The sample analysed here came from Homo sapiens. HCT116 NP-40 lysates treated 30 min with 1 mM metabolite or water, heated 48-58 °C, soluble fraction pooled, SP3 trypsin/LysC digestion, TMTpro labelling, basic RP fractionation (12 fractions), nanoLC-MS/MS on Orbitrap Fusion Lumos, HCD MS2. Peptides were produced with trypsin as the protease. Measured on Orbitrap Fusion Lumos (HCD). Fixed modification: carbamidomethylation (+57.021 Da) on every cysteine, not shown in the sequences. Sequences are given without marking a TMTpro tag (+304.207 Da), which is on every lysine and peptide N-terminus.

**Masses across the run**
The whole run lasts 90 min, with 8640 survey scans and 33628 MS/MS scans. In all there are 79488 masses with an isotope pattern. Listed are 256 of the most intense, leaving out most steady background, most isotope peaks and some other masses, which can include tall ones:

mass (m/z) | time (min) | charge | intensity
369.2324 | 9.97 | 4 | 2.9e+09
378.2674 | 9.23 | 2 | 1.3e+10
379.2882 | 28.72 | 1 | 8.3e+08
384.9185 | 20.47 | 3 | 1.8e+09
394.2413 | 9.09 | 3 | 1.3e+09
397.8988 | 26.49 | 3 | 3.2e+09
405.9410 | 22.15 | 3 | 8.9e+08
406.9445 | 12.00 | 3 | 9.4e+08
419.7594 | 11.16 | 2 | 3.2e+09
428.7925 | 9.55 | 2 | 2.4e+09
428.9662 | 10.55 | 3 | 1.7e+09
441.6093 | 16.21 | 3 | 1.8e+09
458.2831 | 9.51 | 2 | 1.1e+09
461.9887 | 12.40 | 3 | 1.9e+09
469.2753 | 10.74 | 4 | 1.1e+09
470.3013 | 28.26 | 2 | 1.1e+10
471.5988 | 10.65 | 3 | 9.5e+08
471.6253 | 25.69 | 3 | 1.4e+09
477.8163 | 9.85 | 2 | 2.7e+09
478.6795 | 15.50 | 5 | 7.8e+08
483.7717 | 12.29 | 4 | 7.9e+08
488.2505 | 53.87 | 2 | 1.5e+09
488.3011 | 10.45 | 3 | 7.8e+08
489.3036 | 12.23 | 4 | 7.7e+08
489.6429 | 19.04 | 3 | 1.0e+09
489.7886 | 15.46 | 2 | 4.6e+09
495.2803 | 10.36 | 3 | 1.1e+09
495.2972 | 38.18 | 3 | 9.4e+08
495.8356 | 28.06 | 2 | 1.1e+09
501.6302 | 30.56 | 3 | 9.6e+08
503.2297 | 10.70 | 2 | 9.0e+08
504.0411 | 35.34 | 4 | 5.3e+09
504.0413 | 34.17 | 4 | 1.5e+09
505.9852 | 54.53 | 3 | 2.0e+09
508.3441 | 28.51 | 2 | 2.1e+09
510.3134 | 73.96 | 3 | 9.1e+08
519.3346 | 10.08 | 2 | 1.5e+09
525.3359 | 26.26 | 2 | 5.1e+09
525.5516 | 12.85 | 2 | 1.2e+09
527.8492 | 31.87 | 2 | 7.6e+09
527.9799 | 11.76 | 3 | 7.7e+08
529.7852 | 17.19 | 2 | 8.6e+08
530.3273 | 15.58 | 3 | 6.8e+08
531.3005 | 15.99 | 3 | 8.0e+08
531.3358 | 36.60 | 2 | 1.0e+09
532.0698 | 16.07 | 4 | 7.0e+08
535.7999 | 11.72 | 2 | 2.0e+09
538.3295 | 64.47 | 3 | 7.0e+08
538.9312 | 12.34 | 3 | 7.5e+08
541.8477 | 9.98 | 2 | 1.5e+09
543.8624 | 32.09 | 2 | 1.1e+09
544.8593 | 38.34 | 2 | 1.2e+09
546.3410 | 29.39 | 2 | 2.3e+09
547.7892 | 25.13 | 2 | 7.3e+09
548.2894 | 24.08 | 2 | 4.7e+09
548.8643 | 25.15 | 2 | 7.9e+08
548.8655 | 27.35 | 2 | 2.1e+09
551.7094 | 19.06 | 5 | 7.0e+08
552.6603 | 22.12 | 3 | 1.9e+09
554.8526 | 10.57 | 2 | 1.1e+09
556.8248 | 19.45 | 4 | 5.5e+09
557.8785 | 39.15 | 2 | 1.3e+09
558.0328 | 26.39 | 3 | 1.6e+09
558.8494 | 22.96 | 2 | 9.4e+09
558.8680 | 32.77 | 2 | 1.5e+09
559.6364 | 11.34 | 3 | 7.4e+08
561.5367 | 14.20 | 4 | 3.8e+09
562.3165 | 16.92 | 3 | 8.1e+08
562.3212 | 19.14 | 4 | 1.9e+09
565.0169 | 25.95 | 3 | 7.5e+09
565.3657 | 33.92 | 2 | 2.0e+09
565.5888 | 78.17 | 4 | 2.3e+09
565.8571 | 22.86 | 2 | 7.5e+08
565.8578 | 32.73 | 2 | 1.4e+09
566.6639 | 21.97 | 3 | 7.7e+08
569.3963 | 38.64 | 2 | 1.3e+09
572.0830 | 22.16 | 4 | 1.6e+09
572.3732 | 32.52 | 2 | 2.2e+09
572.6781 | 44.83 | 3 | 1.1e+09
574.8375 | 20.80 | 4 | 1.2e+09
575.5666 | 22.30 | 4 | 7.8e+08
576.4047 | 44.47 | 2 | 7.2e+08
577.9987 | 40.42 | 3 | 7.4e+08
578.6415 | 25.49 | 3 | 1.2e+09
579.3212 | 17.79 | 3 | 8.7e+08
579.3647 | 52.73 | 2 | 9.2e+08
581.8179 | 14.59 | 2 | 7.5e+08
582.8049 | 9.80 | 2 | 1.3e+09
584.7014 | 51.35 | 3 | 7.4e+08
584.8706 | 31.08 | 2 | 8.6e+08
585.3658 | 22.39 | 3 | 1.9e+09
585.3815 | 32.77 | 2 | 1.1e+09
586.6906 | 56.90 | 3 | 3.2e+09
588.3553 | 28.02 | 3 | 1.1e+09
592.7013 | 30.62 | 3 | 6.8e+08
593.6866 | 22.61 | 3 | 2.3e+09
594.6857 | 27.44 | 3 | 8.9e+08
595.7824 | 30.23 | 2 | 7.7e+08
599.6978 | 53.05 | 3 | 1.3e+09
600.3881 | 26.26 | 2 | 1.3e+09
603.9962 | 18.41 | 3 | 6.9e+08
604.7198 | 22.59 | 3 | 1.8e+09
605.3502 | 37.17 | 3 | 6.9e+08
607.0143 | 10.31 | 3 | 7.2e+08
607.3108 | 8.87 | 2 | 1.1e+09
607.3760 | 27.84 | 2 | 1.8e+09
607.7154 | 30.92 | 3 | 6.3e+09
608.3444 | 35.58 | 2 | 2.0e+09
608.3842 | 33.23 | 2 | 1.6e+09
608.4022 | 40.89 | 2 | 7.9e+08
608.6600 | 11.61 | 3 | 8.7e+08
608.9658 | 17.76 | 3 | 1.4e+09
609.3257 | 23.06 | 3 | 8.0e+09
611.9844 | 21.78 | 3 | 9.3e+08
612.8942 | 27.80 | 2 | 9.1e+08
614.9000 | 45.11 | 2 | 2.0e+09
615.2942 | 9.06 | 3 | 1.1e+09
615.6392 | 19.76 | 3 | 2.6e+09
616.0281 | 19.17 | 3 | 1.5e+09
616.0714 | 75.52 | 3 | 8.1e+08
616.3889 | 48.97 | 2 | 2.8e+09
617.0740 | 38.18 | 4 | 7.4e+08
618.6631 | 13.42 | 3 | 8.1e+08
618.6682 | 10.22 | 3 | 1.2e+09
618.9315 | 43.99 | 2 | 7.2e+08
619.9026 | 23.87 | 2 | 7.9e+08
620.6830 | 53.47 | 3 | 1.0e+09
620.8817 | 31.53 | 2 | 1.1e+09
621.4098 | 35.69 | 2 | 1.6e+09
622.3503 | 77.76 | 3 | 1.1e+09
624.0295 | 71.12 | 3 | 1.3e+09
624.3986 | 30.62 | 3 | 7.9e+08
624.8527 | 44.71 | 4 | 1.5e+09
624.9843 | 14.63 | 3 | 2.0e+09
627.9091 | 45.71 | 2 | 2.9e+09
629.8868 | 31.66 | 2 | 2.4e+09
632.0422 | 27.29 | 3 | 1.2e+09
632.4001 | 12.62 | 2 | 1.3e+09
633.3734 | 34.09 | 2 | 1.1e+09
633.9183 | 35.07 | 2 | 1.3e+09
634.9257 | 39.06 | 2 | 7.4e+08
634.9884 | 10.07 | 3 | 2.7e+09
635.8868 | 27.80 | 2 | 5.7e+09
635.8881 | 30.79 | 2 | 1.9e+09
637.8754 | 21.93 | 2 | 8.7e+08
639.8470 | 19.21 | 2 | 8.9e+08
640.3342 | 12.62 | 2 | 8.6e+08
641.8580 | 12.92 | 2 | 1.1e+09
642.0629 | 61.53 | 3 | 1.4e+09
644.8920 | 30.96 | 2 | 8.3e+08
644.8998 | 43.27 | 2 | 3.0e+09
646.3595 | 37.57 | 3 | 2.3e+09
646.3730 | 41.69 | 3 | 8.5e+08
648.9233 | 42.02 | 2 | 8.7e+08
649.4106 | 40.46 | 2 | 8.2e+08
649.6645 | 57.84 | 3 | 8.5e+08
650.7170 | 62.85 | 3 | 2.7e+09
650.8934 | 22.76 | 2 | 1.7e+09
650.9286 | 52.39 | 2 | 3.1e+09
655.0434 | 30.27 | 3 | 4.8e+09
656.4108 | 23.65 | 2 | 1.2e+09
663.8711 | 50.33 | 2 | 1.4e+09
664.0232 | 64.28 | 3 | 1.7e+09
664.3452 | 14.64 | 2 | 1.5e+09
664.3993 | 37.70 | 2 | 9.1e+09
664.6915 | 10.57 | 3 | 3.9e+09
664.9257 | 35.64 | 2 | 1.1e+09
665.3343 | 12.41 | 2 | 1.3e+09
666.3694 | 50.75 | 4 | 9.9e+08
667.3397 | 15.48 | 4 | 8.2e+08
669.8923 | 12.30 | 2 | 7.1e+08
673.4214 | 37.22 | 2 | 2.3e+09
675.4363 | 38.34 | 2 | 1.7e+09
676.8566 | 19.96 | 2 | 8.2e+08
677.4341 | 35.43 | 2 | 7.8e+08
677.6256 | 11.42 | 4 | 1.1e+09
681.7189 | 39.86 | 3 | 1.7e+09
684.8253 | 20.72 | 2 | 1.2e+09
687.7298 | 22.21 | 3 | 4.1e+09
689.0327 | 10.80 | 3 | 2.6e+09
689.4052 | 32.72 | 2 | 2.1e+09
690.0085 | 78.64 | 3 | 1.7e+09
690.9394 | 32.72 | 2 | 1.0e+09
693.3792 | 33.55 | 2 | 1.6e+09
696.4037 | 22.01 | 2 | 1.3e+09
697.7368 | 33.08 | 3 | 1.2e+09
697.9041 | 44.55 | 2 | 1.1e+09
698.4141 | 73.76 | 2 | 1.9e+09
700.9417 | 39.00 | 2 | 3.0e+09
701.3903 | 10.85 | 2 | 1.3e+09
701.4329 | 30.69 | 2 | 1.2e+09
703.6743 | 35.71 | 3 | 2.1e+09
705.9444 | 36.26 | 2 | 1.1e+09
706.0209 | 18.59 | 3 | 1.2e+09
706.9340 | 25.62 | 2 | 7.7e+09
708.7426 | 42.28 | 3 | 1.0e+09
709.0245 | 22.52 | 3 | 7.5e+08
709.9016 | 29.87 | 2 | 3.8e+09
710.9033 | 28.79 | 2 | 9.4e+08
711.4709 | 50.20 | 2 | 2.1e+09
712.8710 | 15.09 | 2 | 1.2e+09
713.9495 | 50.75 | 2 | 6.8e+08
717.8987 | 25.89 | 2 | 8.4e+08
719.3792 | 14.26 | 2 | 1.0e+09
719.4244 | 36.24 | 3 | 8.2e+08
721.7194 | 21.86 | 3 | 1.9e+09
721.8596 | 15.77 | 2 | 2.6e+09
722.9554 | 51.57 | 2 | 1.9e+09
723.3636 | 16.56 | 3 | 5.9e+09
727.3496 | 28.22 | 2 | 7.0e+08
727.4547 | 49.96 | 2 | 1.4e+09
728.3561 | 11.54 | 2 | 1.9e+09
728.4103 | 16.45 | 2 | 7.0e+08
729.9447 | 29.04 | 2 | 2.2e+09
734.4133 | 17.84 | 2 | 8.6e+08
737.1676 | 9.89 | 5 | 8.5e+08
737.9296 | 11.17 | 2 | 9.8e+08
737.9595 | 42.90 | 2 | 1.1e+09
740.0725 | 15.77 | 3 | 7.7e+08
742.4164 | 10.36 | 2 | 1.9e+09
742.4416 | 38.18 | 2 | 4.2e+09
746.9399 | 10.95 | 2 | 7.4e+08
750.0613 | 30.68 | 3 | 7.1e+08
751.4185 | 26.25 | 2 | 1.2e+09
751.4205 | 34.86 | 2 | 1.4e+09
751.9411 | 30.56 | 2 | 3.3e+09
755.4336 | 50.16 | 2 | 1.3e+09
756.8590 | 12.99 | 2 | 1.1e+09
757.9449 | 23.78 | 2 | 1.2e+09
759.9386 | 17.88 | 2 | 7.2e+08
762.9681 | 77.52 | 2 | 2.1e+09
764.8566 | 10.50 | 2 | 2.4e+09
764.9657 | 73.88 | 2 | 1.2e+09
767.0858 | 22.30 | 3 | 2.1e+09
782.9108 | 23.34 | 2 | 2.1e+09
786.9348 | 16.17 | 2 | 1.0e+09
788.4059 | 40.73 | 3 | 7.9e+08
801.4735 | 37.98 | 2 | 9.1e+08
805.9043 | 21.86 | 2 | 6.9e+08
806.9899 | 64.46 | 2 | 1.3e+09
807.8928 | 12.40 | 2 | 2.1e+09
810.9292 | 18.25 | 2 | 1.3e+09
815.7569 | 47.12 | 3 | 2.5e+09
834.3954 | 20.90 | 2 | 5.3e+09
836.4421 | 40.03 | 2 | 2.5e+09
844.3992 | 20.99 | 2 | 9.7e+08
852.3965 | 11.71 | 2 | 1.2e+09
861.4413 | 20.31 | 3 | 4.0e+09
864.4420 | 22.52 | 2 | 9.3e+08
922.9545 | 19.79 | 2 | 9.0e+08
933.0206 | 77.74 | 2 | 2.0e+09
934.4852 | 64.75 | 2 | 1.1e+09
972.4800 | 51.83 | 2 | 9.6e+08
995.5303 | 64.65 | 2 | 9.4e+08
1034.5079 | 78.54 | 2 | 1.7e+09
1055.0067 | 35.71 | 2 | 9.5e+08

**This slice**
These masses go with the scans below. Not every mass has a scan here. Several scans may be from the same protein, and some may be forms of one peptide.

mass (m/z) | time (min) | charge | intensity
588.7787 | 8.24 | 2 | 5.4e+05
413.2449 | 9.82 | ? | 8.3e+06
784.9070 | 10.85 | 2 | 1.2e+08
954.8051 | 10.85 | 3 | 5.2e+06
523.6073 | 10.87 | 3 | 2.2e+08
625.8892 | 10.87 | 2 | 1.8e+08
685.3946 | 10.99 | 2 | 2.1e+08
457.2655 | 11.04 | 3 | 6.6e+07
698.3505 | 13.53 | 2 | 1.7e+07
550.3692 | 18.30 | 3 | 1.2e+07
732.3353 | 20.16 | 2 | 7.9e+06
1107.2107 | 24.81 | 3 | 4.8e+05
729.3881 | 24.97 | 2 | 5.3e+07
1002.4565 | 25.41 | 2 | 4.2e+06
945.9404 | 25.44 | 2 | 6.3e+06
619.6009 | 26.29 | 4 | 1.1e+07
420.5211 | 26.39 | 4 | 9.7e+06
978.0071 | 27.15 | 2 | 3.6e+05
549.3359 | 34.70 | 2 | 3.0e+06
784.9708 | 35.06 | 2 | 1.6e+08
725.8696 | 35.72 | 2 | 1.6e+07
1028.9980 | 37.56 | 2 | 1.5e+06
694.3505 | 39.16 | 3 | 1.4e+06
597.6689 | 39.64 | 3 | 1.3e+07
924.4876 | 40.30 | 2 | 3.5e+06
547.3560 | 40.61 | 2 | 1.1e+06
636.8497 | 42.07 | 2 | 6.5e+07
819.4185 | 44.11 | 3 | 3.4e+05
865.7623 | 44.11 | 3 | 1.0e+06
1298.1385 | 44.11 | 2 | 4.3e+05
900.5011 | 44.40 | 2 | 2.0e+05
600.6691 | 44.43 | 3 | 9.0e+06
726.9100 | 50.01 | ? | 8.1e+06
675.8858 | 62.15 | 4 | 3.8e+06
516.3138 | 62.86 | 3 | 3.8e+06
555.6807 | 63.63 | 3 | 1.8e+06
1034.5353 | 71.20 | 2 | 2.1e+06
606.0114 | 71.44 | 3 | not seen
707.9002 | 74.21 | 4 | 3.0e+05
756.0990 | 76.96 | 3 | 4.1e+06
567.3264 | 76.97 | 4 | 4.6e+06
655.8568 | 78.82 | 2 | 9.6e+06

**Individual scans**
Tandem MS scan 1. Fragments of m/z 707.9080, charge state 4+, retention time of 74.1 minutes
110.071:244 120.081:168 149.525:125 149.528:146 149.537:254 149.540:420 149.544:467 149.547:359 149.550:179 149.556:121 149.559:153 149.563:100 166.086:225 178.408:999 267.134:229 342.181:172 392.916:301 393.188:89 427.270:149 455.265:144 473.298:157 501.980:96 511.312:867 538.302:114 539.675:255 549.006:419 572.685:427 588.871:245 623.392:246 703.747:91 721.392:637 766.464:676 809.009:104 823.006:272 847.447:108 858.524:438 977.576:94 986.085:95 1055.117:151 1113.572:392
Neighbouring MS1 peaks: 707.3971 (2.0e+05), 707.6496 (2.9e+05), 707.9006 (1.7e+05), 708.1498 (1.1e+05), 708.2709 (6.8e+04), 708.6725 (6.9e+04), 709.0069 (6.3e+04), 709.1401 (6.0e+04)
Peptide call: RKPADLQNLAPGTHPPFITF (confidence 90%)
Peak annotations: 166.086: y1 | 267.134: y2 | 721.392: y6 | 1113.572: y10 | 588.871: b5^2+ | 392.916: b5^3+ | 473.298: b7^3+ | 766.464: b8^2+ | 511.312: b8^3+ | 823.006: b9^2+ | 549.006: b9^3+ | 858.524: b10^2+ | 572.685: b10^3+ | 986.085: b13^2+ | 977.576: b13-17^2+ | 342.181: int. PPF | 393.188: int. PGTH | 455.265: int. PPFI | 110.071: Imm-H | 120.081: Imm-F

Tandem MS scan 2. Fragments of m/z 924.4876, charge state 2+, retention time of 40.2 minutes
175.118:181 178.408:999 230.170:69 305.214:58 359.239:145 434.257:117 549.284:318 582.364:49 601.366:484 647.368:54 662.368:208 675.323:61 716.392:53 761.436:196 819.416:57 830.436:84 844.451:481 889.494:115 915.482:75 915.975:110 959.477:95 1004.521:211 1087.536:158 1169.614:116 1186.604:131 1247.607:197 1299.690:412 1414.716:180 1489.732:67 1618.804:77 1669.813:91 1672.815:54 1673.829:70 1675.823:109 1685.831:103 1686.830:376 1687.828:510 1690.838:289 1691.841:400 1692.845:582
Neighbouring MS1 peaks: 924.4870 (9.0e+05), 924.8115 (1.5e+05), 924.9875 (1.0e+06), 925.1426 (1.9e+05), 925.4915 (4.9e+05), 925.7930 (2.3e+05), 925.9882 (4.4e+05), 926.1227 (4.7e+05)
Peptide call: EDLVQDQDLEAIR (confidence 99%)
Peak annotations: 175.118: y1 | 359.239: y3 | 601.366: y5 | 716.392: y6 | 844.451: y7 | 959.477: y8 | 1087.536: y9 | 1186.604: y10 | 1299.690: y11 | 1414.716: y12 | 434.257: b1 | 549.284: b2 | 662.368: b3 | 761.436: b4 | 889.494: b5 | 1004.521: b6 | 1247.607: b8 | 1489.732: b10 | 915.482: p-18^2+ | 915.975: p-17^2+ | 305.214: cleaved tag

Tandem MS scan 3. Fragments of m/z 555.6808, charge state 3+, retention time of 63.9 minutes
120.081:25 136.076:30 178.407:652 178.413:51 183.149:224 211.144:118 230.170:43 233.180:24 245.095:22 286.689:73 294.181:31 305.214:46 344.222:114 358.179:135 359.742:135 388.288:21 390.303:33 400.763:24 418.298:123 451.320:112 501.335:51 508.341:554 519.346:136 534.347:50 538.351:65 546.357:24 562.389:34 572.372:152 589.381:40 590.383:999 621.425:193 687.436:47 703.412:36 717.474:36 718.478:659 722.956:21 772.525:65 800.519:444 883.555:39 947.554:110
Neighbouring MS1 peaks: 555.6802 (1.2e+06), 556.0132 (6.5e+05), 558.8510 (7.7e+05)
Peptide call: ITAPLM[Oxidation]PLGK (confidence 99%)
Peak annotations: 451.320: y1 | 508.341: y2 | 621.425: y3 | 718.478: y4 | 359.742: y4^2+ | 418.298: b1 | 519.346: b2 | 590.383: b3 | 687.436: b4 | 800.519: b5 | 947.554: b6 | 501.335: b2-18 | 572.372: b3-18 | 883.555: b6-64 | 390.303: a1 | 562.389: a3 | 772.525: a5 | 534.347: p-64^3+ | 183.149: int. PL-28 | 211.144: int. PL | 245.095: int. M[Oxidation]P | 358.179: int. PLM[Oxidation] | 305.214: cleaved tag

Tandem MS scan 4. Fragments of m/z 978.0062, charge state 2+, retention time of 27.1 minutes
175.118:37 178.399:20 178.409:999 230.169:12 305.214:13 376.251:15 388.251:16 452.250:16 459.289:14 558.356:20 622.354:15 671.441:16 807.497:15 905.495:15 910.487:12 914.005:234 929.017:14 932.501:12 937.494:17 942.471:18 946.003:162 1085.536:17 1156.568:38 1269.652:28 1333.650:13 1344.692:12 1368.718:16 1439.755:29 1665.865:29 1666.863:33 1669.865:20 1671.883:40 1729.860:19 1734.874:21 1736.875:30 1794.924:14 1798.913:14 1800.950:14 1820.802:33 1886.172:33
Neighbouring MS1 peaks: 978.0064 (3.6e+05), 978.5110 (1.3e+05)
Peptide call: M[Oxidation]AVLANGVM[Oxidation]NSLQDR (confidence 90%)
Peak annotations: 175.118: y1 | 1333.650: y12 | 452.250: b1 | 622.354: b3 | 1665.865: b13 | 1085.536: y10-64 | 1156.568: y11-64 | 1269.652: y12-64 | 1368.718: y13-64 | 1439.755: y14-64 | 459.289: b2-64 | 558.356: b3-64 | 671.441: b4-64 | 946.003: p-64^2+ | 305.214: cleaved tag | 1666.863: b13 M+1

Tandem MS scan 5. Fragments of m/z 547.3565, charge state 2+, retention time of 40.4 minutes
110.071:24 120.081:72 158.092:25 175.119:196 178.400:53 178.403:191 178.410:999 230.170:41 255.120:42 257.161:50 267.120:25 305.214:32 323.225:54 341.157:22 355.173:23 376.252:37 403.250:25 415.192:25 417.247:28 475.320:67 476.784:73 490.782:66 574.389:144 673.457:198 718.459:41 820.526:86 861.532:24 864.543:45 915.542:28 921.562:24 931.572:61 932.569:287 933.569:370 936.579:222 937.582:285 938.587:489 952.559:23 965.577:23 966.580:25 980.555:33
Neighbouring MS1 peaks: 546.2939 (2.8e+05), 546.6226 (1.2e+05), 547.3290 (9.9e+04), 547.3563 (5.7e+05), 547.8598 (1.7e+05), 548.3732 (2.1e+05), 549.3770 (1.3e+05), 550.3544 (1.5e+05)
Peptide call: AVVVFVR (confidence 99%)
Peak annotations: 175.119: y1 | 718.459: y6 | 376.252: b1 | 475.320: b2 | 574.389: b3 | 673.457: b4 | 820.526: b5 | 158.092: y1-17 | 257.161: y2-17 | 120.081: Imm-F | 305.214: cleaved tag

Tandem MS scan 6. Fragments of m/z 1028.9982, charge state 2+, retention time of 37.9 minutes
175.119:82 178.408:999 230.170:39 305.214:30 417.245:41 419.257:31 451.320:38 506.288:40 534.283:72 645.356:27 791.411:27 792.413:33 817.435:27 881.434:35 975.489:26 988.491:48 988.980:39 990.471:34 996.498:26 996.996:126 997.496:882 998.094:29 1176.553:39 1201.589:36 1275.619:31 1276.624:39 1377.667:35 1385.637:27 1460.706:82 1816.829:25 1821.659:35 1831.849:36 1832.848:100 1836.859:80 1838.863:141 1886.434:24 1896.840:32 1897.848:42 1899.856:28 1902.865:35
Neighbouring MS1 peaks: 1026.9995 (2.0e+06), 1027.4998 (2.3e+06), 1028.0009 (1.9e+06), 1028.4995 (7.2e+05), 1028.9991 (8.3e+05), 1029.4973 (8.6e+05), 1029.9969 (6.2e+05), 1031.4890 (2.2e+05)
Peptide call: NDM[Oxidation]TVWSEEVEIER (confidence 90%)
Peak annotations: 175.119: y1 | 417.245: y3 | 645.356: y5 | 990.471: y8 | 1176.553: y9 | 1275.619: y10 | 419.257: b1 | 534.283: b2 | 881.434: b5 | 817.435: b5-64 | 506.288: a2 | 996.996: p-64^2+ | 305.214: cleaved tag | 1276.624: y10 M+1

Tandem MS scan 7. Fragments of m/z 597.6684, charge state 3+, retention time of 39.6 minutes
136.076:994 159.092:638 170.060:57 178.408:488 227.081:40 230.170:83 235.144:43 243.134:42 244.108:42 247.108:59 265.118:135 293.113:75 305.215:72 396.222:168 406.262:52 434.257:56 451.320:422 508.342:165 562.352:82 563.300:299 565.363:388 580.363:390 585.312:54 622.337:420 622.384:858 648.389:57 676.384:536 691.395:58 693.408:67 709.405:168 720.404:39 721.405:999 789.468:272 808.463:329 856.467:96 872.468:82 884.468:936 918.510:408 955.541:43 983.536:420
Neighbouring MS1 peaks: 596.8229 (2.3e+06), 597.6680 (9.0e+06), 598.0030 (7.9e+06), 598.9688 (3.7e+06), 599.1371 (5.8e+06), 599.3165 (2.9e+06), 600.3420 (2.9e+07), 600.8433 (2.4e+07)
Peptide call: TSEVYVWGGGK (confidence 99%)
Peak annotations: 451.320: y1 | 508.342: y2 | 565.363: y3 | 622.384: y4 | 808.463: y5 | 406.262: b1 | 622.337: b3 | 721.405: b4 | 884.468: b5 | 983.536: b6 | 396.222: y5-17^2+ | 693.408: a4 | 955.541: a6 | 244.108: int. WG | 136.076: Imm-Y | 159.092: Imm-W | 305.215: cleaved tag

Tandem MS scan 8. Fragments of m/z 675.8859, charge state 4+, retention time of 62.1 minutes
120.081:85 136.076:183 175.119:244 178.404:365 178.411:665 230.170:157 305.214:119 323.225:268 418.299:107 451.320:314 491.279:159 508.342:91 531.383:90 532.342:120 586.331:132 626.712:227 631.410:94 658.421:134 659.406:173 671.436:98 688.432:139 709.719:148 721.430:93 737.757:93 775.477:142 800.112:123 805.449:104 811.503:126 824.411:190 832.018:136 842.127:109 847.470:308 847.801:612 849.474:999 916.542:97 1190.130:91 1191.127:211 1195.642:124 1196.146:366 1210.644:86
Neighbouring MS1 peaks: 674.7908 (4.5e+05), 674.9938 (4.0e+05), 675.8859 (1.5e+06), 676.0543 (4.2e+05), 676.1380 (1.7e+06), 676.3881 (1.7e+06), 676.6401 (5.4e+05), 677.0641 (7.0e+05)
Peptide call: no confident match

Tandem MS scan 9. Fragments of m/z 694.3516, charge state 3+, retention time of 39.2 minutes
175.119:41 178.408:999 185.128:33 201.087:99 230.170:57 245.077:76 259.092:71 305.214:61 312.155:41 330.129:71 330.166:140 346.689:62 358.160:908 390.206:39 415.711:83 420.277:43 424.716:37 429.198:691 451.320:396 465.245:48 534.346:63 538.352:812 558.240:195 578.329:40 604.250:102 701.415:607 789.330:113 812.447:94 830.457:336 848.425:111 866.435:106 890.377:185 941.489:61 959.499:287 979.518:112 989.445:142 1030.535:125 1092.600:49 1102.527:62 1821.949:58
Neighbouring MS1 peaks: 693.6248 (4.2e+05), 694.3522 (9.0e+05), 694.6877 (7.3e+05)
Peptide call: CLNSSLLVTGQPCGDR (confidence 90%)
Peak annotations: 175.119: y1 | 604.250: y5 | 789.330: y7 | 890.377: y8 | 989.445: y9 | 1102.527: y10 | 465.245: b1 | 578.329: b2 | 866.435: b5 | 979.518: b6 | 1092.600: b7 | 848.425: b5-18 | 305.214: cleaved tag

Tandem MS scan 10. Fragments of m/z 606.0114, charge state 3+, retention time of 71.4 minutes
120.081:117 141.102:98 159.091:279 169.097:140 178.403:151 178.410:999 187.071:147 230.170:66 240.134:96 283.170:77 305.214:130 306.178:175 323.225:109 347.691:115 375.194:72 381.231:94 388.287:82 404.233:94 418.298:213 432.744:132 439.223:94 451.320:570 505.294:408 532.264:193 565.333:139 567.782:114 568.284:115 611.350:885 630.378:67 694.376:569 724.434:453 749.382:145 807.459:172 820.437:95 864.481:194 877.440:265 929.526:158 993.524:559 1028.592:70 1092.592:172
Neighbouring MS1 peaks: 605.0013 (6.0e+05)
Peptide call: LM[Oxidation]ELGEVICK (confidence 99%)
Peak annotations: 451.320: y1 | 611.350: y2 | 306.178: y2^2+ | 724.434: y3 | 418.298: b1 | 565.333: b2 | 694.376: b3 | 807.459: b4 | 864.481: b5 | 993.524: b6 | 1092.592: b7 | 630.378: b3-64 | 929.526: b6-64 | 1028.592: b7-64 | 187.071: int. GE | 305.214: cleaved tag

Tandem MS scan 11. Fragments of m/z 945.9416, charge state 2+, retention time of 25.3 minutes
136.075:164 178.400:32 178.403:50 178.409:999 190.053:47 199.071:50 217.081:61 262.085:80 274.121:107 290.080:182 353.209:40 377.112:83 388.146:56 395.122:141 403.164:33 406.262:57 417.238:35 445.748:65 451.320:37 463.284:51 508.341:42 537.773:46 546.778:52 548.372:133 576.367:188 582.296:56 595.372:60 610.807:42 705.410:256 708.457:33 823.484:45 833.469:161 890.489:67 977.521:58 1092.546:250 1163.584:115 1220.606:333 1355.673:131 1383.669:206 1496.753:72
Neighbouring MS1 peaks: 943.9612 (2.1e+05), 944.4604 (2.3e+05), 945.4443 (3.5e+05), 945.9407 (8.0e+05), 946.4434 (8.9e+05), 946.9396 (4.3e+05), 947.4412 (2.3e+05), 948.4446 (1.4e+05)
Peptide call: TGIEQGSDAGYLCES (confidence 99%)
Peak annotations: 395.122: y3 | 406.262: b1 | 463.284: b2 | 576.367: b3 | 705.410: b4 | 833.469: b5 | 890.489: b6 | 977.521: b7 | 1092.546: b8 | 1163.584: b9 | 1220.606: b10 | 1383.669: b11 | 1496.753: b12 | 217.081: y2-18 | 377.112: y3-18 | 548.372: a3 | 1355.673: a11 | 262.085: int. CE-28 | 274.121: int. LC | 290.080: int. CE | 388.146: int. QGSD | 403.164: int. LCE | 136.075: Imm-Y

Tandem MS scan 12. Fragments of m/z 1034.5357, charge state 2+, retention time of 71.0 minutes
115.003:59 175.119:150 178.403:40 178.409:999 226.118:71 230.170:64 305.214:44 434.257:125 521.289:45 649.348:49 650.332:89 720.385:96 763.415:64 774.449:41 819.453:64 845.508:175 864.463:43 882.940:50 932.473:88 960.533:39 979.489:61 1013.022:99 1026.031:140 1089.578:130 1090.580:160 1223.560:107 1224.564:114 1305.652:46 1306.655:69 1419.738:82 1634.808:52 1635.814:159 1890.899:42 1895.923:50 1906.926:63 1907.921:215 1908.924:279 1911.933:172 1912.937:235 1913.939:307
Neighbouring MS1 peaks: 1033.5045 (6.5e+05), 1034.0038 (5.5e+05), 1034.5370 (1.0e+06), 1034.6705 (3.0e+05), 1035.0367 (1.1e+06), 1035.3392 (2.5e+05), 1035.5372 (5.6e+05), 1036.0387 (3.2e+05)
Peptide call: ESELTDEDITTILER (confidence 99%)
Peak annotations: 175.119: y1 | 845.508: y7 | 960.533: y8 | 1089.578: y9 | 1305.652: y11 | 1634.808: y14 | 434.257: b1 | 521.289: b2 | 650.332: b3 | 763.415: b4 | 864.463: b5 | 979.489: b6 | 1223.560: b8 | 305.214: cleaved tag | 1090.580: y9 M+1 | 1224.564: b8 M+1 | 1306.655: y11 M+1

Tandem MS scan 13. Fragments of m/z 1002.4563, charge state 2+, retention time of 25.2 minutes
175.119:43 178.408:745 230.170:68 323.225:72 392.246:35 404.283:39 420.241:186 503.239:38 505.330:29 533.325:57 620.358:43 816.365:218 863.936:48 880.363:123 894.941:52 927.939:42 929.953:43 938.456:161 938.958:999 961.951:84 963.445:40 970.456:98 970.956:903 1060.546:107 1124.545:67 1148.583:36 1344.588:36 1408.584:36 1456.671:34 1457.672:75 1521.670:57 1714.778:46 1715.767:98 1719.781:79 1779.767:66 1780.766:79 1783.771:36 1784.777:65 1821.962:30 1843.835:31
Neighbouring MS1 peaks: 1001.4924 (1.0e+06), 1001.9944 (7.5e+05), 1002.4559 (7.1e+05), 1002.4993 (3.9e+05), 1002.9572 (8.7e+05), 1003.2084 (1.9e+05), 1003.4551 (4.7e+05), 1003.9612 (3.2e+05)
Peptide call: DISM[Oxidation]EIDSPENM[Oxidation]MR (confidence 50%); else DISM[Oxidation]EIDSPENMM[Oxidation]R (confidence 40%)
These differ only in where the modification sits.
Peak annotations (first sequence): 175.119: y1 | 880.363: y7 | 420.241: b1 | 533.325: b2 | 620.358: b3 | 1124.545: b7 | 503.239: y4-64 | 816.365: y7-64 | 1060.546: b7-64 | 392.246: a1 | 505.330: a2 | 970.456: p-64^2+

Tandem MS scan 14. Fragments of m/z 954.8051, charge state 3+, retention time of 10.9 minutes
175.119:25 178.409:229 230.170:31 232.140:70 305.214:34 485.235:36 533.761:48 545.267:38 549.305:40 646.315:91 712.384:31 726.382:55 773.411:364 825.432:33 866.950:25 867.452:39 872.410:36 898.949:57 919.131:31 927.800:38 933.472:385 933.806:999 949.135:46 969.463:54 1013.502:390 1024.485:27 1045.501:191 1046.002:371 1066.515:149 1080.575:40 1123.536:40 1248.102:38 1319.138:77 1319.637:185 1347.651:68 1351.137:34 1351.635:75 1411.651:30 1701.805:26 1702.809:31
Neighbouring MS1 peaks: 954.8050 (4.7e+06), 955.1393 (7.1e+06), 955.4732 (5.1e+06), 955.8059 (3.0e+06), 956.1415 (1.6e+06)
Peptide call: PQQDPARPQEPTM[Oxidation]PPPETPSEGR (confidence 99%)
Peak annotations: 175.119: y1 | 232.140: y2 | 545.267: y5 | 646.315: y6 | 872.410: y8 | 969.463: y9 | 485.235: y9^2+ | 1066.515: y10 | 533.761: y10^2+ | 1411.651: y13 | 1045.501: y19^2+ | 773.411: b4 | 549.305: b7^2+ | 726.382: b10^2+ | 825.432: b12^2+ | 898.949: b13^2+ | 1347.651: y13-64 | 1701.805: y16-64 | 1013.502: y19-64^2+ | 1080.575: b7-17 | 933.472: p-64^3+ | 949.135: p-17^3+ | 305.214: cleaved tag | 933.806: p-64^3+ M+1 | 1046.002: y19^2+ M+1 | 1702.809: y16-64 M+1

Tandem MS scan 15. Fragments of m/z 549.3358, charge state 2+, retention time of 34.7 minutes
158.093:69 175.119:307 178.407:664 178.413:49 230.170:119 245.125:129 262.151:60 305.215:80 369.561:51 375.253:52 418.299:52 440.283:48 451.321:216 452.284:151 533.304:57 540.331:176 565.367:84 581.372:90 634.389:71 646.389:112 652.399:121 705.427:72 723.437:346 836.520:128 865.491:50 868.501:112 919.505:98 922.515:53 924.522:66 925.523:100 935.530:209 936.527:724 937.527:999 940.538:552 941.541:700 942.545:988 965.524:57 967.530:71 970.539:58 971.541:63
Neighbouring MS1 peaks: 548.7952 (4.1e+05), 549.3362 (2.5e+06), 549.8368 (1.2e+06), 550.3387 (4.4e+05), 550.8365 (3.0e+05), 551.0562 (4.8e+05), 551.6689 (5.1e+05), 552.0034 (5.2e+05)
Peptide call: FLGTLSR (confidence 98%)
Peak annotations: 175.119: y1 | 262.151: y2 | 533.304: y5 | 646.389: y6 | 452.284: b1 | 565.367: b2 | 723.437: b4 | 836.520: b5 | 158.093: y1-17 | 245.125: y2-17 | 705.427: b4-18 | 540.331: p-18^2+ | 305.215: cleaved tag

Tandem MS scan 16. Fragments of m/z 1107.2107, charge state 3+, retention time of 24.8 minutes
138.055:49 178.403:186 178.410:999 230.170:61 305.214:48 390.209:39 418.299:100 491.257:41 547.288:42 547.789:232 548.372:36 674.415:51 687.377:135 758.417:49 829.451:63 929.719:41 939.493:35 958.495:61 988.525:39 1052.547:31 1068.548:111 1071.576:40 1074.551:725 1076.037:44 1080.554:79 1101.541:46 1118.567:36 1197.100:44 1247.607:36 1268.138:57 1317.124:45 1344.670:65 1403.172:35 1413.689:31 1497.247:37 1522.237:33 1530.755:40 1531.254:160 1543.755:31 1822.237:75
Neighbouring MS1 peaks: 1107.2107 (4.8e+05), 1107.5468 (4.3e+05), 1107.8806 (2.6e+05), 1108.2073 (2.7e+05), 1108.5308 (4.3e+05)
Peptide call: IQQGEEEEKES[Phospho]SGEIEAAPVTGTGR (confidence 98%)
Peak annotations: 390.209: y4 | 491.257: y5 | 687.377: y7 | 758.417: y8 | 829.451: y9 | 958.495: y10 | 1071.576: y11 | 1344.670: y14 | 1101.541: y18^2+ | 418.299: b1 | 674.415: b3 | 1118.567: b7 | 1247.607: b8 | 1317.124: b18^2+ | 1413.689: y15-98 | 1052.547: y18-98^2+ | 939.493: b11-98^2+ | 1076.037: b14-98^2+ | 1197.100: b16-98^2+ | 1268.138: b18-98^2+ | 1074.551: p-98^3+ | 305.214: cleaved tag

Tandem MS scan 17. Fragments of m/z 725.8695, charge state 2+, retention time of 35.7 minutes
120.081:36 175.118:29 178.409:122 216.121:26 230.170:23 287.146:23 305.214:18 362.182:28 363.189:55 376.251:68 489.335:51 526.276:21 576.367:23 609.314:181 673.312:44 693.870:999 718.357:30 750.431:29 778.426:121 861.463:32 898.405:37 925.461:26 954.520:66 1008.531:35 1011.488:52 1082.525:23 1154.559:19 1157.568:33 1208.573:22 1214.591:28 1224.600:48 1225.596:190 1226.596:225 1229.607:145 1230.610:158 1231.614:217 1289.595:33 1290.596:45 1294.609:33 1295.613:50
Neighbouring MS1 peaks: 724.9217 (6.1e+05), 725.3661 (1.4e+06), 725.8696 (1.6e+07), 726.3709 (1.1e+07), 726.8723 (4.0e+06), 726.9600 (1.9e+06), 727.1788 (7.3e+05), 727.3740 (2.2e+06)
Peptide call: AISSDM[Oxidation]FFGR (confidence 90%)
Peak annotations: 175.118: y1 | 526.276: y4 | 673.312: y5 | 376.251: b1 | 489.335: b2 | 576.367: b3 | 778.426: b5 | 925.461: b6 | 362.182: y3-17 | 609.314: y5-64 | 898.405: y8-64 | 1011.488: y9-64 | 861.463: b6-64 | 1008.531: b7-64 | 750.431: a5 | 693.870: p-64^2+ | 120.081: Imm-F | 305.214: cleaved tag

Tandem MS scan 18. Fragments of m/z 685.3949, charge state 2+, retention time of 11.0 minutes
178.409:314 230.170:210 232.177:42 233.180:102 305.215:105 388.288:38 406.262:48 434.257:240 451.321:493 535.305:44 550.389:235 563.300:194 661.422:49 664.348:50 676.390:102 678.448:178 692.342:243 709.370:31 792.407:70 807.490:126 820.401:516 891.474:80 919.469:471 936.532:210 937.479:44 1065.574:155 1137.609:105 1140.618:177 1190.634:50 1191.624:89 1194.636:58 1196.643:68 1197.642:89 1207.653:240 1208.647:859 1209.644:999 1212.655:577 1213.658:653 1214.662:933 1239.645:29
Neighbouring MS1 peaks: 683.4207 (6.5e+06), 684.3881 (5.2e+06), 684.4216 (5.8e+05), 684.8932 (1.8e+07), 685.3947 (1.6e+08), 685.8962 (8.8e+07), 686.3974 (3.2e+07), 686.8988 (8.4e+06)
Peptide call: EEEAGVK (confidence 95%)
Peak annotations: 451.321: y1 | 550.389: y2 | 678.448: y4 | 807.490: y5 | 936.532: y6 | 434.257: b1 | 563.300: b2 | 692.342: b3 | 820.401: b5 | 919.469: b6 | 661.422: y4-17 | 406.262: a1 | 535.305: a2 | 664.348: a3 | 792.407: a5 | 891.474: a6 | 676.390: p-18^2+ | 305.215: cleaved tag

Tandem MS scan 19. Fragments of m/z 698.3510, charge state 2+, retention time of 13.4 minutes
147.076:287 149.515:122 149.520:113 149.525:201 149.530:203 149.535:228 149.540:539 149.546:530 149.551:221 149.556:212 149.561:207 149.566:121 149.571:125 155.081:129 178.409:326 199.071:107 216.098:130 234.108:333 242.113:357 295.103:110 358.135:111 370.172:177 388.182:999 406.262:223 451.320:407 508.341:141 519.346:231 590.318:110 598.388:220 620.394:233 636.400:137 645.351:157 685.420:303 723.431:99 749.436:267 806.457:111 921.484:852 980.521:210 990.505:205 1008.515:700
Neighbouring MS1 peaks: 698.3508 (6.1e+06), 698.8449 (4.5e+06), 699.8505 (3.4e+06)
Peptide call: TLTEGDSPGSQ (confidence 99%)
Peak annotations: 147.076: y1 | 234.108: y2 | 388.182: y4 | 406.262: b1 | 519.346: b2 | 620.394: b3 | 749.436: b4 | 806.457: b5 | 921.484: b6 | 1008.515: b7 | 216.098: y2-18 | 370.172: y4-18 | 990.505: b7-18 | 980.521: a7 | 155.081: int. PG | 242.113: int. SPG

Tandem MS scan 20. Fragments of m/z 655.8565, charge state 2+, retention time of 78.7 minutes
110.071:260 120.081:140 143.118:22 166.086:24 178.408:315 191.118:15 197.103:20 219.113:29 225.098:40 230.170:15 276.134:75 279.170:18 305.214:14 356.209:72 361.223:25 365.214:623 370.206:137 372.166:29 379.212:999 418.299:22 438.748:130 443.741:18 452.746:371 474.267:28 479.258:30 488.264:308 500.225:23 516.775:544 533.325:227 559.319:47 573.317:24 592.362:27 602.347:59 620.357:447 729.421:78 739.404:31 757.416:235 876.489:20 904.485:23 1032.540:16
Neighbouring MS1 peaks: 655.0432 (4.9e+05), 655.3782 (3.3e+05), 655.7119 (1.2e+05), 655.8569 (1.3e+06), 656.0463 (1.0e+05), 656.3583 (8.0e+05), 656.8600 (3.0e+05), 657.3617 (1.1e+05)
Peptide call: LDSHFAGLF (confidence 99%)
Peak annotations: 166.086: y1 | 279.170: y2 | 418.299: b1 | 533.325: b2 | 620.357: b3 | 757.416: b4 | 379.212: b4^2+ | 904.485: b5 | 452.746: b5^2+ | 488.264: b6^2+ | 1032.540: b7 | 516.775: b7^2+ | 573.317: b8^2+ | 602.347: b3-18 | 739.404: b4-18 | 370.206: b4-18^2+ | 443.741: b5-18^2+ | 479.258: b6-18^2+ | 592.362: a3 | 729.421: a4 | 876.489: a5 | 191.118: int. FA-28 | 197.103: int. SH-28 | 219.113: int. FA | 225.098: int. SH | 276.134: int. FAG | 372.166: int. SHF | 110.071: Imm-H | 120.081: Imm-F | 305.214: cleaved tag

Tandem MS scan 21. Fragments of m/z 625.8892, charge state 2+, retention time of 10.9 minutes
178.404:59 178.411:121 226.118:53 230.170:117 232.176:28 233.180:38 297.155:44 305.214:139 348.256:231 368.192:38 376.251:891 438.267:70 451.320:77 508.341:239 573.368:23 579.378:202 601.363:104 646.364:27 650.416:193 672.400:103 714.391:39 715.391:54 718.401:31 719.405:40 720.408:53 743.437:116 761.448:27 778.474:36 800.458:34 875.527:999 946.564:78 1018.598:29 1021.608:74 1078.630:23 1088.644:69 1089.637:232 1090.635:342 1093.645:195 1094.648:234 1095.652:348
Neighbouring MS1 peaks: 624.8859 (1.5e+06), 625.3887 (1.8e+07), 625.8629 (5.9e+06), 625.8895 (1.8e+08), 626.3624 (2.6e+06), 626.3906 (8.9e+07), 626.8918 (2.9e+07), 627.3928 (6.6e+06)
Peptide call: APQAAGK (confidence 99%)
Peak annotations: 451.320: y1 | 508.341: y2 | 579.378: y3 | 650.416: y4 | 778.474: y5 | 875.527: y6 | 438.267: y6^2+ | 376.251: b1 | 601.363: b3 | 672.400: b4 | 743.437: b5 | 800.458: b6 | 761.448: y5-17 | 348.256: a1 | 573.368: a3 | 226.118: int. PQ | 297.155: int. PQA | 368.192: int. PQAA | 305.214: cleaved tag

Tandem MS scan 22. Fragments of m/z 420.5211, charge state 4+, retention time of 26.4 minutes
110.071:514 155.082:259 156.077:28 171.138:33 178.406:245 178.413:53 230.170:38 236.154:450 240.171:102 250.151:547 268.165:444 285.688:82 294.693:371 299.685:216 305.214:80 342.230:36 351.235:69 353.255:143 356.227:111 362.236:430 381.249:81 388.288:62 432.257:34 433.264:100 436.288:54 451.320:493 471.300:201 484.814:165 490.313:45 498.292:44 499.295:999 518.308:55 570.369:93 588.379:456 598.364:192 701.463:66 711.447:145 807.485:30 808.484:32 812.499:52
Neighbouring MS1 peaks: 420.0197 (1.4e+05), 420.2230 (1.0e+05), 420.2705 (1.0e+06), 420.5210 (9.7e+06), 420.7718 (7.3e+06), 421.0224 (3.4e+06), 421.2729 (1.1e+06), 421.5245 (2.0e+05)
Peptide call: GHVLPGLIHK (confidence 99%)
Peak annotations: 451.320: y1 | 588.379: y2 | 294.693: y2^2+ | 701.463: y3 | 351.235: y3^2+ | 436.288: y5^2+ | 484.814: y6^2+ | 362.236: b1 | 499.295: b2 | 250.151: b2^2+ | 598.364: b3 | 299.685: b3^2+ | 711.447: b4 | 356.227: b4^2+ | 433.264: b6^2+ | 471.300: a2 | 570.369: a3 | 155.082: int. PG | 268.165: int. LPG | 381.249: int. LPGL | 518.308: int. PGLIH | 110.071: Imm-H | 305.214: cleaved tag

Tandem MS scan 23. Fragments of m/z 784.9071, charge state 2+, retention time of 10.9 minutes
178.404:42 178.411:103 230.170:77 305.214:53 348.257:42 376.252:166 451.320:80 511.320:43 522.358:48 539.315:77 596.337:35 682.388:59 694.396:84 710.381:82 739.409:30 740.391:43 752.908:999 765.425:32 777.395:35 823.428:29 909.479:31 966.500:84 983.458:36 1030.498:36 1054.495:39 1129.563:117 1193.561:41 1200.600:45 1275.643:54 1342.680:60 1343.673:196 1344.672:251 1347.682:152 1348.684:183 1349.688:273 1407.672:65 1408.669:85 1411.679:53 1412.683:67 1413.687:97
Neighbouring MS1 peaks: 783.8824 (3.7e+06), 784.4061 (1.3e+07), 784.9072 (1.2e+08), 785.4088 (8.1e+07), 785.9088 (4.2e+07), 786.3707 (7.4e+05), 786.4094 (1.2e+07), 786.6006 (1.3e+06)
Peptide call: AYGGSM[Oxidation]CAK (confidence 99%)
Peak annotations: 451.320: y1 | 522.358: y2 | 682.388: y3 | 1030.498: y7 | 1193.561: y8 | 376.252: b1 | 539.315: b2 | 596.337: b3 | 740.391: b5 | 765.425: y4-64 | 909.479: y6-64 | 966.500: y7-64 | 1129.563: y8-64 | 823.428: b6-64 | 983.458: b7-64 | 1054.495: b8-64 | 348.257: a1 | 511.320: a2 | 752.908: p-64^2+ | 305.214: cleaved tag

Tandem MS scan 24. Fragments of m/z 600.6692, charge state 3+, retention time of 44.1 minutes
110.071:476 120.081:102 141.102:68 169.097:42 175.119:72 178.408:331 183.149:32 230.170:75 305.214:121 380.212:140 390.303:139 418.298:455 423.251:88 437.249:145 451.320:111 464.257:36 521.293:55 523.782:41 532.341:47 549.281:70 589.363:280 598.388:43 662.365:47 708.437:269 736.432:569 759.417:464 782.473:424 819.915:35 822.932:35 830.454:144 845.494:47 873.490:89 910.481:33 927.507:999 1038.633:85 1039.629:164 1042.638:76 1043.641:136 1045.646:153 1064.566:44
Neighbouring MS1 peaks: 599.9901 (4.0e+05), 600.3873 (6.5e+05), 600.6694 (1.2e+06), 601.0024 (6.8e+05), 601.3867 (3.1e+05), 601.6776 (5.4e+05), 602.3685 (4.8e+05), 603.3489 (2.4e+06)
Peptide call: LNGFHPAPLCTIR (confidence 99%)
Peak annotations: 175.119: y1 | 549.281: y4 | 662.365: y5 | 759.417: y6 | 380.212: y6^2+ | 830.454: y7 | 927.507: y8 | 464.257: y8^2+ | 1064.566: y9 | 418.298: b1 | 532.341: b2 | 589.363: b3 | 736.432: b4 | 873.490: b5 | 437.249: b5^2+ | 521.293: b7^2+ | 910.481: y8-17 | 523.782: y9-18^2+ | 390.303: a1 | 708.437: a4 | 845.494: a5 | 141.102: int. PA-28 | 169.097: int. PA | 110.071: Imm-H | 120.081: Imm-F | 305.214: cleaved tag

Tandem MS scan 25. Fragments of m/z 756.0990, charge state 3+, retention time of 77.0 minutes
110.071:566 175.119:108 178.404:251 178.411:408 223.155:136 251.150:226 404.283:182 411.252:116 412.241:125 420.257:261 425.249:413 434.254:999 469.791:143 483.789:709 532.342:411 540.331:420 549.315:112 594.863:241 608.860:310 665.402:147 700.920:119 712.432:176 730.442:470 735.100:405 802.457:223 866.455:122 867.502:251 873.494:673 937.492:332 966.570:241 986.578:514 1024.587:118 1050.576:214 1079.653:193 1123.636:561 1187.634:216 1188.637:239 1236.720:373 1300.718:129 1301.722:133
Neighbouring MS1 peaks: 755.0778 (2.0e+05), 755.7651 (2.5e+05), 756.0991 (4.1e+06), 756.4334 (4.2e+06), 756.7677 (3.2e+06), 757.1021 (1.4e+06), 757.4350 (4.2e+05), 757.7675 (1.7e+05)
Peptide call: VQPTHVIHLAAM[Oxidation]VGGLFR (confidence 99%)
Peak annotations: 175.119: y1 | 549.315: y5 | 866.455: y8 | 937.492: y9 | 1050.576: y10 | 1187.634: y11 | 1300.718: y12 | 404.283: b1 | 532.342: b2 | 730.442: b4 | 867.502: b5 | 434.254: b5^2+ | 966.570: b6 | 483.789: b6^2+ | 1079.653: b7 | 540.331: b7^2+ | 608.860: b8^2+ | 665.402: b9^2+ | 700.920: b10^2+ | 802.457: y8-64 | 873.494: y9-64 | 986.578: y10-64 | 1123.636: y11-64 | 1236.720: y12-64 | 712.432: b4-18 | 425.249: b5-18^2+ | 223.155: int. IH-28 | 251.150: int. IH | 110.071: Imm-H | 1188.637: y11 M+1 | 1301.722: y12 M+1

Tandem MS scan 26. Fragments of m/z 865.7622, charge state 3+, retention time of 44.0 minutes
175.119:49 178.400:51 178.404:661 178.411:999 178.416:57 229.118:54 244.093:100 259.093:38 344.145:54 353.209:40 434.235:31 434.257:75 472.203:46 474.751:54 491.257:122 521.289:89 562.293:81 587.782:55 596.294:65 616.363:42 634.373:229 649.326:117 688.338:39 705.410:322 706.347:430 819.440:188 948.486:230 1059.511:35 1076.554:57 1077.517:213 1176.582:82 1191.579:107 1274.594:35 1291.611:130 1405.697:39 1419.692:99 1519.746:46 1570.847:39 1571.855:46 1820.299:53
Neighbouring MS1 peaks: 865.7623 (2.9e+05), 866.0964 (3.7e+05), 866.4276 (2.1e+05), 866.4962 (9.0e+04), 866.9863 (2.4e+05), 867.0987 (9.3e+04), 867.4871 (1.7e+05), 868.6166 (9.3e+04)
Peptide call: ESLANEQDLDVEELGSAGTSAR (confidence 99%)
Peak annotations: 175.119: y1 | 434.235: y4 | 491.257: y5 | 562.293: y6 | 649.326: y7 | 706.347: y8 | 1077.517: y11 | 1176.582: y12 | 1291.611: y13 | 434.257: b1 | 521.289: b2 | 634.373: b3 | 705.410: b4 | 948.486: b6 | 1076.554: b7 | 1191.579: b8 | 1419.692: b10 | 688.338: y8-18 | 1274.594: y13-17 | 616.363: b3-18 | 229.118: int. DL | 244.093: int. NE | 259.093: int. EE | 344.145: int. DLD | 472.203: int. QDLD

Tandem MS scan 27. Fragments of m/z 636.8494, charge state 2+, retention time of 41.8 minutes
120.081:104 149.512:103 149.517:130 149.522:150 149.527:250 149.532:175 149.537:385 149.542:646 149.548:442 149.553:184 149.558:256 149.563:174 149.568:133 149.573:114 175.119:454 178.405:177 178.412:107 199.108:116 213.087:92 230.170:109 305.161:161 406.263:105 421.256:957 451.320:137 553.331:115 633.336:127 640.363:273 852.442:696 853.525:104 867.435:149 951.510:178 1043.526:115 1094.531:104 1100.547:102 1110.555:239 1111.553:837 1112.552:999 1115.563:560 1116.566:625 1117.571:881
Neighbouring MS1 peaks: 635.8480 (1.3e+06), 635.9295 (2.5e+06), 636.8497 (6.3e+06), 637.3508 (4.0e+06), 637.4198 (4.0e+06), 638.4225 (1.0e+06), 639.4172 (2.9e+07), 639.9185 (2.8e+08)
Peptide call: TFSPDVFR (confidence 99%)
Peak annotations: 175.119: y1 | 421.256: y3 | 633.336: y5 | 867.435: y7 | 406.263: b1 | 553.331: b2 | 640.363: b3 | 852.442: b5 | 951.510: b6 | 305.161: y2-17 | 120.081: Imm-F

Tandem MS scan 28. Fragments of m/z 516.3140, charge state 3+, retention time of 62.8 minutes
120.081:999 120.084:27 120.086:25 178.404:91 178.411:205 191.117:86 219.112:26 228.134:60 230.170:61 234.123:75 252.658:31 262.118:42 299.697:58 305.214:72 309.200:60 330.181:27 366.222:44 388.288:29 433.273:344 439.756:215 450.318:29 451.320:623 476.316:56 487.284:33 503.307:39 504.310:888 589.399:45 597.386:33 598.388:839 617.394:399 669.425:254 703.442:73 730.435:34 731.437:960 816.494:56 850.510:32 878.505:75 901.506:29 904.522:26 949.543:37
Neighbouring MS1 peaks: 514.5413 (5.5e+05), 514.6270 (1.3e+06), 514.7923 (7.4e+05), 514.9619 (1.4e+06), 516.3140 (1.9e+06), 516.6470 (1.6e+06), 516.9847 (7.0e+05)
Peptide call: QALNFAFK (confidence 99%)
Peak annotations: 451.320: y1 | 598.388: y2 | 299.697: y2^2+ | 669.425: y3 | 816.494: y4 | 433.273: b1 | 504.310: b2 | 617.394: b3 | 731.437: b4 | 878.505: b5 | 949.543: b6 | 487.284: b2-17 | 476.316: a2 | 589.399: a3 | 703.442: a4 | 850.510: a5 | 191.117: int. FA-28 | 219.112: int. FA | 228.134: int. LN | 234.123: int. NF-28 | 262.118: int. NF | 120.081: Imm-F | 305.214: cleaved tag

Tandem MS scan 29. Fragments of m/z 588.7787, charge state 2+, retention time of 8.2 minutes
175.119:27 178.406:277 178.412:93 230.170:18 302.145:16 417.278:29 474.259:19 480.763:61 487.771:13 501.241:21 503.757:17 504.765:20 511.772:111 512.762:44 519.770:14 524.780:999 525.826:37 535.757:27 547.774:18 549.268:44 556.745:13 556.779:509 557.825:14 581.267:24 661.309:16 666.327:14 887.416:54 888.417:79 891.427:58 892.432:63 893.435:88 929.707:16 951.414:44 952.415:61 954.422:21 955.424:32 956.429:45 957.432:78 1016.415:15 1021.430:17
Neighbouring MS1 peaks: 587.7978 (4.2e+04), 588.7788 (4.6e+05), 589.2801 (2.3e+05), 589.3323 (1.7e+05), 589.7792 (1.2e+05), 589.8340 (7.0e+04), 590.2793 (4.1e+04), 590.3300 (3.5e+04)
Peptide call: unknown

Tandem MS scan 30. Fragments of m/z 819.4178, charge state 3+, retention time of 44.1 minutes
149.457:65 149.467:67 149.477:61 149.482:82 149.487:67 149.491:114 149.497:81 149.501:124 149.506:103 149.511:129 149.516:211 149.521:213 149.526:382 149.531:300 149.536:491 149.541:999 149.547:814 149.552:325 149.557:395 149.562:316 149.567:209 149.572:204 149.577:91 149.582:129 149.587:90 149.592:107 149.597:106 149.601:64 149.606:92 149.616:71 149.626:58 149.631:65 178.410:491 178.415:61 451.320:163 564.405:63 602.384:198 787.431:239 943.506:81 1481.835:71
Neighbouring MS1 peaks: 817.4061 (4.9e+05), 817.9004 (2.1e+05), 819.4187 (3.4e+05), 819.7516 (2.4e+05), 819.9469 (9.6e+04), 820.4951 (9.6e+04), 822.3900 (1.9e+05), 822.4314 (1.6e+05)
Peptide call: SPLPDEIDENSM[Oxidation]EDIK (confidence 70%)
Peak annotations: 451.320: y1 | 564.405: y2 | 602.384: b3 | 943.506: b6

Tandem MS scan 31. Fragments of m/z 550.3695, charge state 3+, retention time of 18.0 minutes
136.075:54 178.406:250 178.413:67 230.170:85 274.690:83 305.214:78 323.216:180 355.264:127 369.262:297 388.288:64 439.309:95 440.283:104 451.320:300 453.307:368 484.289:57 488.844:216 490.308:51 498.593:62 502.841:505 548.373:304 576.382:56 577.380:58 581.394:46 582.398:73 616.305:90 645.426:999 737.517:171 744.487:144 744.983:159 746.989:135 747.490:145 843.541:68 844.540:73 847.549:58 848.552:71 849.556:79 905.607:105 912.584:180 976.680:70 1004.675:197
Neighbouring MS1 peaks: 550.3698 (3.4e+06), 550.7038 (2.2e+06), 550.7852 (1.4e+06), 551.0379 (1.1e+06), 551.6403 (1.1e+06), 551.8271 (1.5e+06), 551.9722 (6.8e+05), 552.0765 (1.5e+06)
Peptide call: KPAVPPK (confidence 98%)
Peak annotations: 451.320: y1 | 548.373: y2 | 274.690: y2^2+ | 645.426: y3 | 323.216: y3^2+ | 744.487: y4 | 912.584: y6 | 737.517: b1 | 369.262: b1^2+ | 905.607: b3 | 453.307: b3^2+ | 1004.675: b4 | 502.841: b4^2+ | 976.680: a4 | 305.214: cleaved tag

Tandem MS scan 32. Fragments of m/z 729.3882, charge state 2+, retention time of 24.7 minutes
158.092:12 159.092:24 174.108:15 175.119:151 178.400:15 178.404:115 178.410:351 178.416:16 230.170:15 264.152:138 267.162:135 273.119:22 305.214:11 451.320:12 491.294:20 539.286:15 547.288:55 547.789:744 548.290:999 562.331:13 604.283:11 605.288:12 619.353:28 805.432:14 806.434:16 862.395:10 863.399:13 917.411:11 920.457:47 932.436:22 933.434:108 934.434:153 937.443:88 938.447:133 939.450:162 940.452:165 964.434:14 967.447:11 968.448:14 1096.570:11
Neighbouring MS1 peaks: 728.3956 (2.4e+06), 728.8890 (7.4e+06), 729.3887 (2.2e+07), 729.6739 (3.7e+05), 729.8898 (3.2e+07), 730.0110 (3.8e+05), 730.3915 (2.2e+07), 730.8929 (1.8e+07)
Peptide call: unidentified

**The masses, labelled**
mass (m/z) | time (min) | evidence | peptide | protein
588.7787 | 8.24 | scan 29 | unknown | -
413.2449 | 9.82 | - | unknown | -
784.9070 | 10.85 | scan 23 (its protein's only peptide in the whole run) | AYGGSM[Oxidation]CAK | RPL34 (rests on one peptide)
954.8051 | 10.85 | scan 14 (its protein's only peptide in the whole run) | PQQDPARPQEPTM[Oxidation]PPPETPSEGR | PML (rests on one peptide)
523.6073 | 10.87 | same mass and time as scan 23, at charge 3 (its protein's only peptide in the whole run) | AYGGSM[Oxidation]CAK | RPL34 (rests on one peptide)
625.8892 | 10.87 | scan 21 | APQAAGK | OLA1
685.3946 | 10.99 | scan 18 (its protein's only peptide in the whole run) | EEEAGVK | ARHGAP24 (rests on one peptide)
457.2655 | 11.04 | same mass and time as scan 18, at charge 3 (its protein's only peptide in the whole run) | EEEAGVK | ARHGAP24 (rests on one peptide)
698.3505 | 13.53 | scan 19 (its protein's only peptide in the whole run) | TLTEGDSPGSQ | CYB561 (rests on one peptide)
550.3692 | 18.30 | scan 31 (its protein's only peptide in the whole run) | KPAVPPK | HS1BP3 (rests on one peptide)
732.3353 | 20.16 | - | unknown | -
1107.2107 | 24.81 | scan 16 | IQQGEEEEKES[Phospho]SGEIEAAPVTGTGR | HEATR6
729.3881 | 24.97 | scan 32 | unknown | -
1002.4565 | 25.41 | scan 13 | DISM[Oxidation]EIDSPENM[Oxidation]MR (site uncertain) | CCDC6
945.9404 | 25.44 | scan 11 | TGIEQGSDAGYLCES | HADHA
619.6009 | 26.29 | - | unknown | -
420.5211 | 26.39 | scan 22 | GHVLPGLIHK | GFUS
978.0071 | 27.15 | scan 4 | M[Oxidation]AVLANGVM[Oxidation]NSLQDR | ARFGAP2
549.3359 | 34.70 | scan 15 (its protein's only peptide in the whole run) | FLGTLSR | RREB1 (rests on one peptide)
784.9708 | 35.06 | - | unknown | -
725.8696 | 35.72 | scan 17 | AISSDM[Oxidation]FFGR | ARFGAP2
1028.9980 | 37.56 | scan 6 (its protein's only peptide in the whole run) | NDM[Oxidation]TVWSEEVEIER | MMADHC (rests on one peptide)
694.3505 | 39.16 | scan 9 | CLNSSLLVTGQPCGDR | RAD54L2
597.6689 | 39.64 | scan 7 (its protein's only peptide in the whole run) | TSEVYVWGGGK | NEK9 (rests on one peptide)
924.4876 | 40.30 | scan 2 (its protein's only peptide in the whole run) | EDLVQDQDLEAIR | ZER1 (rests on one peptide)
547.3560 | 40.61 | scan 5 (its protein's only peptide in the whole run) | AVVVFVR | PRXL2C (rests on one peptide)
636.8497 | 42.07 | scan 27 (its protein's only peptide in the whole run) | TFSPDVFR | CARS2 (rests on one peptide)
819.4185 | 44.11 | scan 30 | SPLPDEIDENSM[Oxidation]EDIK (uncertain) | CLIC4, if the peptide is right
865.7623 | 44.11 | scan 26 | ESLANEQDLDVEELGSAGTSAR | RAD54L2
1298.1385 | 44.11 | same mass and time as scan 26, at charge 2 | ESLANEQDLDVEELGSAGTSAR | RAD54L2
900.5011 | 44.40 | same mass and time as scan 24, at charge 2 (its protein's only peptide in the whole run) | LNGFHPAPLCTIR | ARMT1 (rests on one peptide)
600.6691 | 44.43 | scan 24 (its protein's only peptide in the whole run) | LNGFHPAPLCTIR | ARMT1 (rests on one peptide)
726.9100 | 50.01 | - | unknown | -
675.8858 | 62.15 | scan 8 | unknown | -
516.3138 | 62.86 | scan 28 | QALNFAFK | SLC25A4 (or a close relative)
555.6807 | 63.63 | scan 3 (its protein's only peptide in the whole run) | ITAPLM[Oxidation]PLGK | LAMC2 (rests on one peptide)
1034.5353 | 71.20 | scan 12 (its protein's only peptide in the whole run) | ESELTDEDITTILER | SMARCA1 (rests on one peptide)
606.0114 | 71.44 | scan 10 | LM[Oxidation]ELGEVICK | HEATR6
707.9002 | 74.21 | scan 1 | RKPADLQNLAPGTHPPFITF | CLIC4
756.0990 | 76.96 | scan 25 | VQPTHVIHLAAM[Oxidation]VGGLFR | GFUS
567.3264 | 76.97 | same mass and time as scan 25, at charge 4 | VQPTHVIHLAAM[Oxidation]VGGLFR | GFUS
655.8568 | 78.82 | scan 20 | LDSHFAGLF | TRIM47

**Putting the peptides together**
- Scans 4 and 17: 2 peptides of ADP-ribosylation factor GTPase-activating protein 2 (ARFGAP2, Q8N6H7). These scans cover residues 430-439 and 503-517 of its 521 residues.
- Scans 9 and 26: 2 peptides of Helicase ARIP4 (RAD54L2, Q9Y4B4). These scans cover residues 635-656 and 1230-1245 of its 1467 residues.
- Scans 10 and 16: 2 peptides of HEAT repeat-containing protein 6 (HEATR6, Q6AI08). These scans cover residues 326-350 and 710-719 of its 1181 residues.
- Scans 22 and 25: 2 peptides of GDP-L-fucose synthase (GFUS, Q13630). These scans cover residues 61-78 and 185-194 of its 321 residues.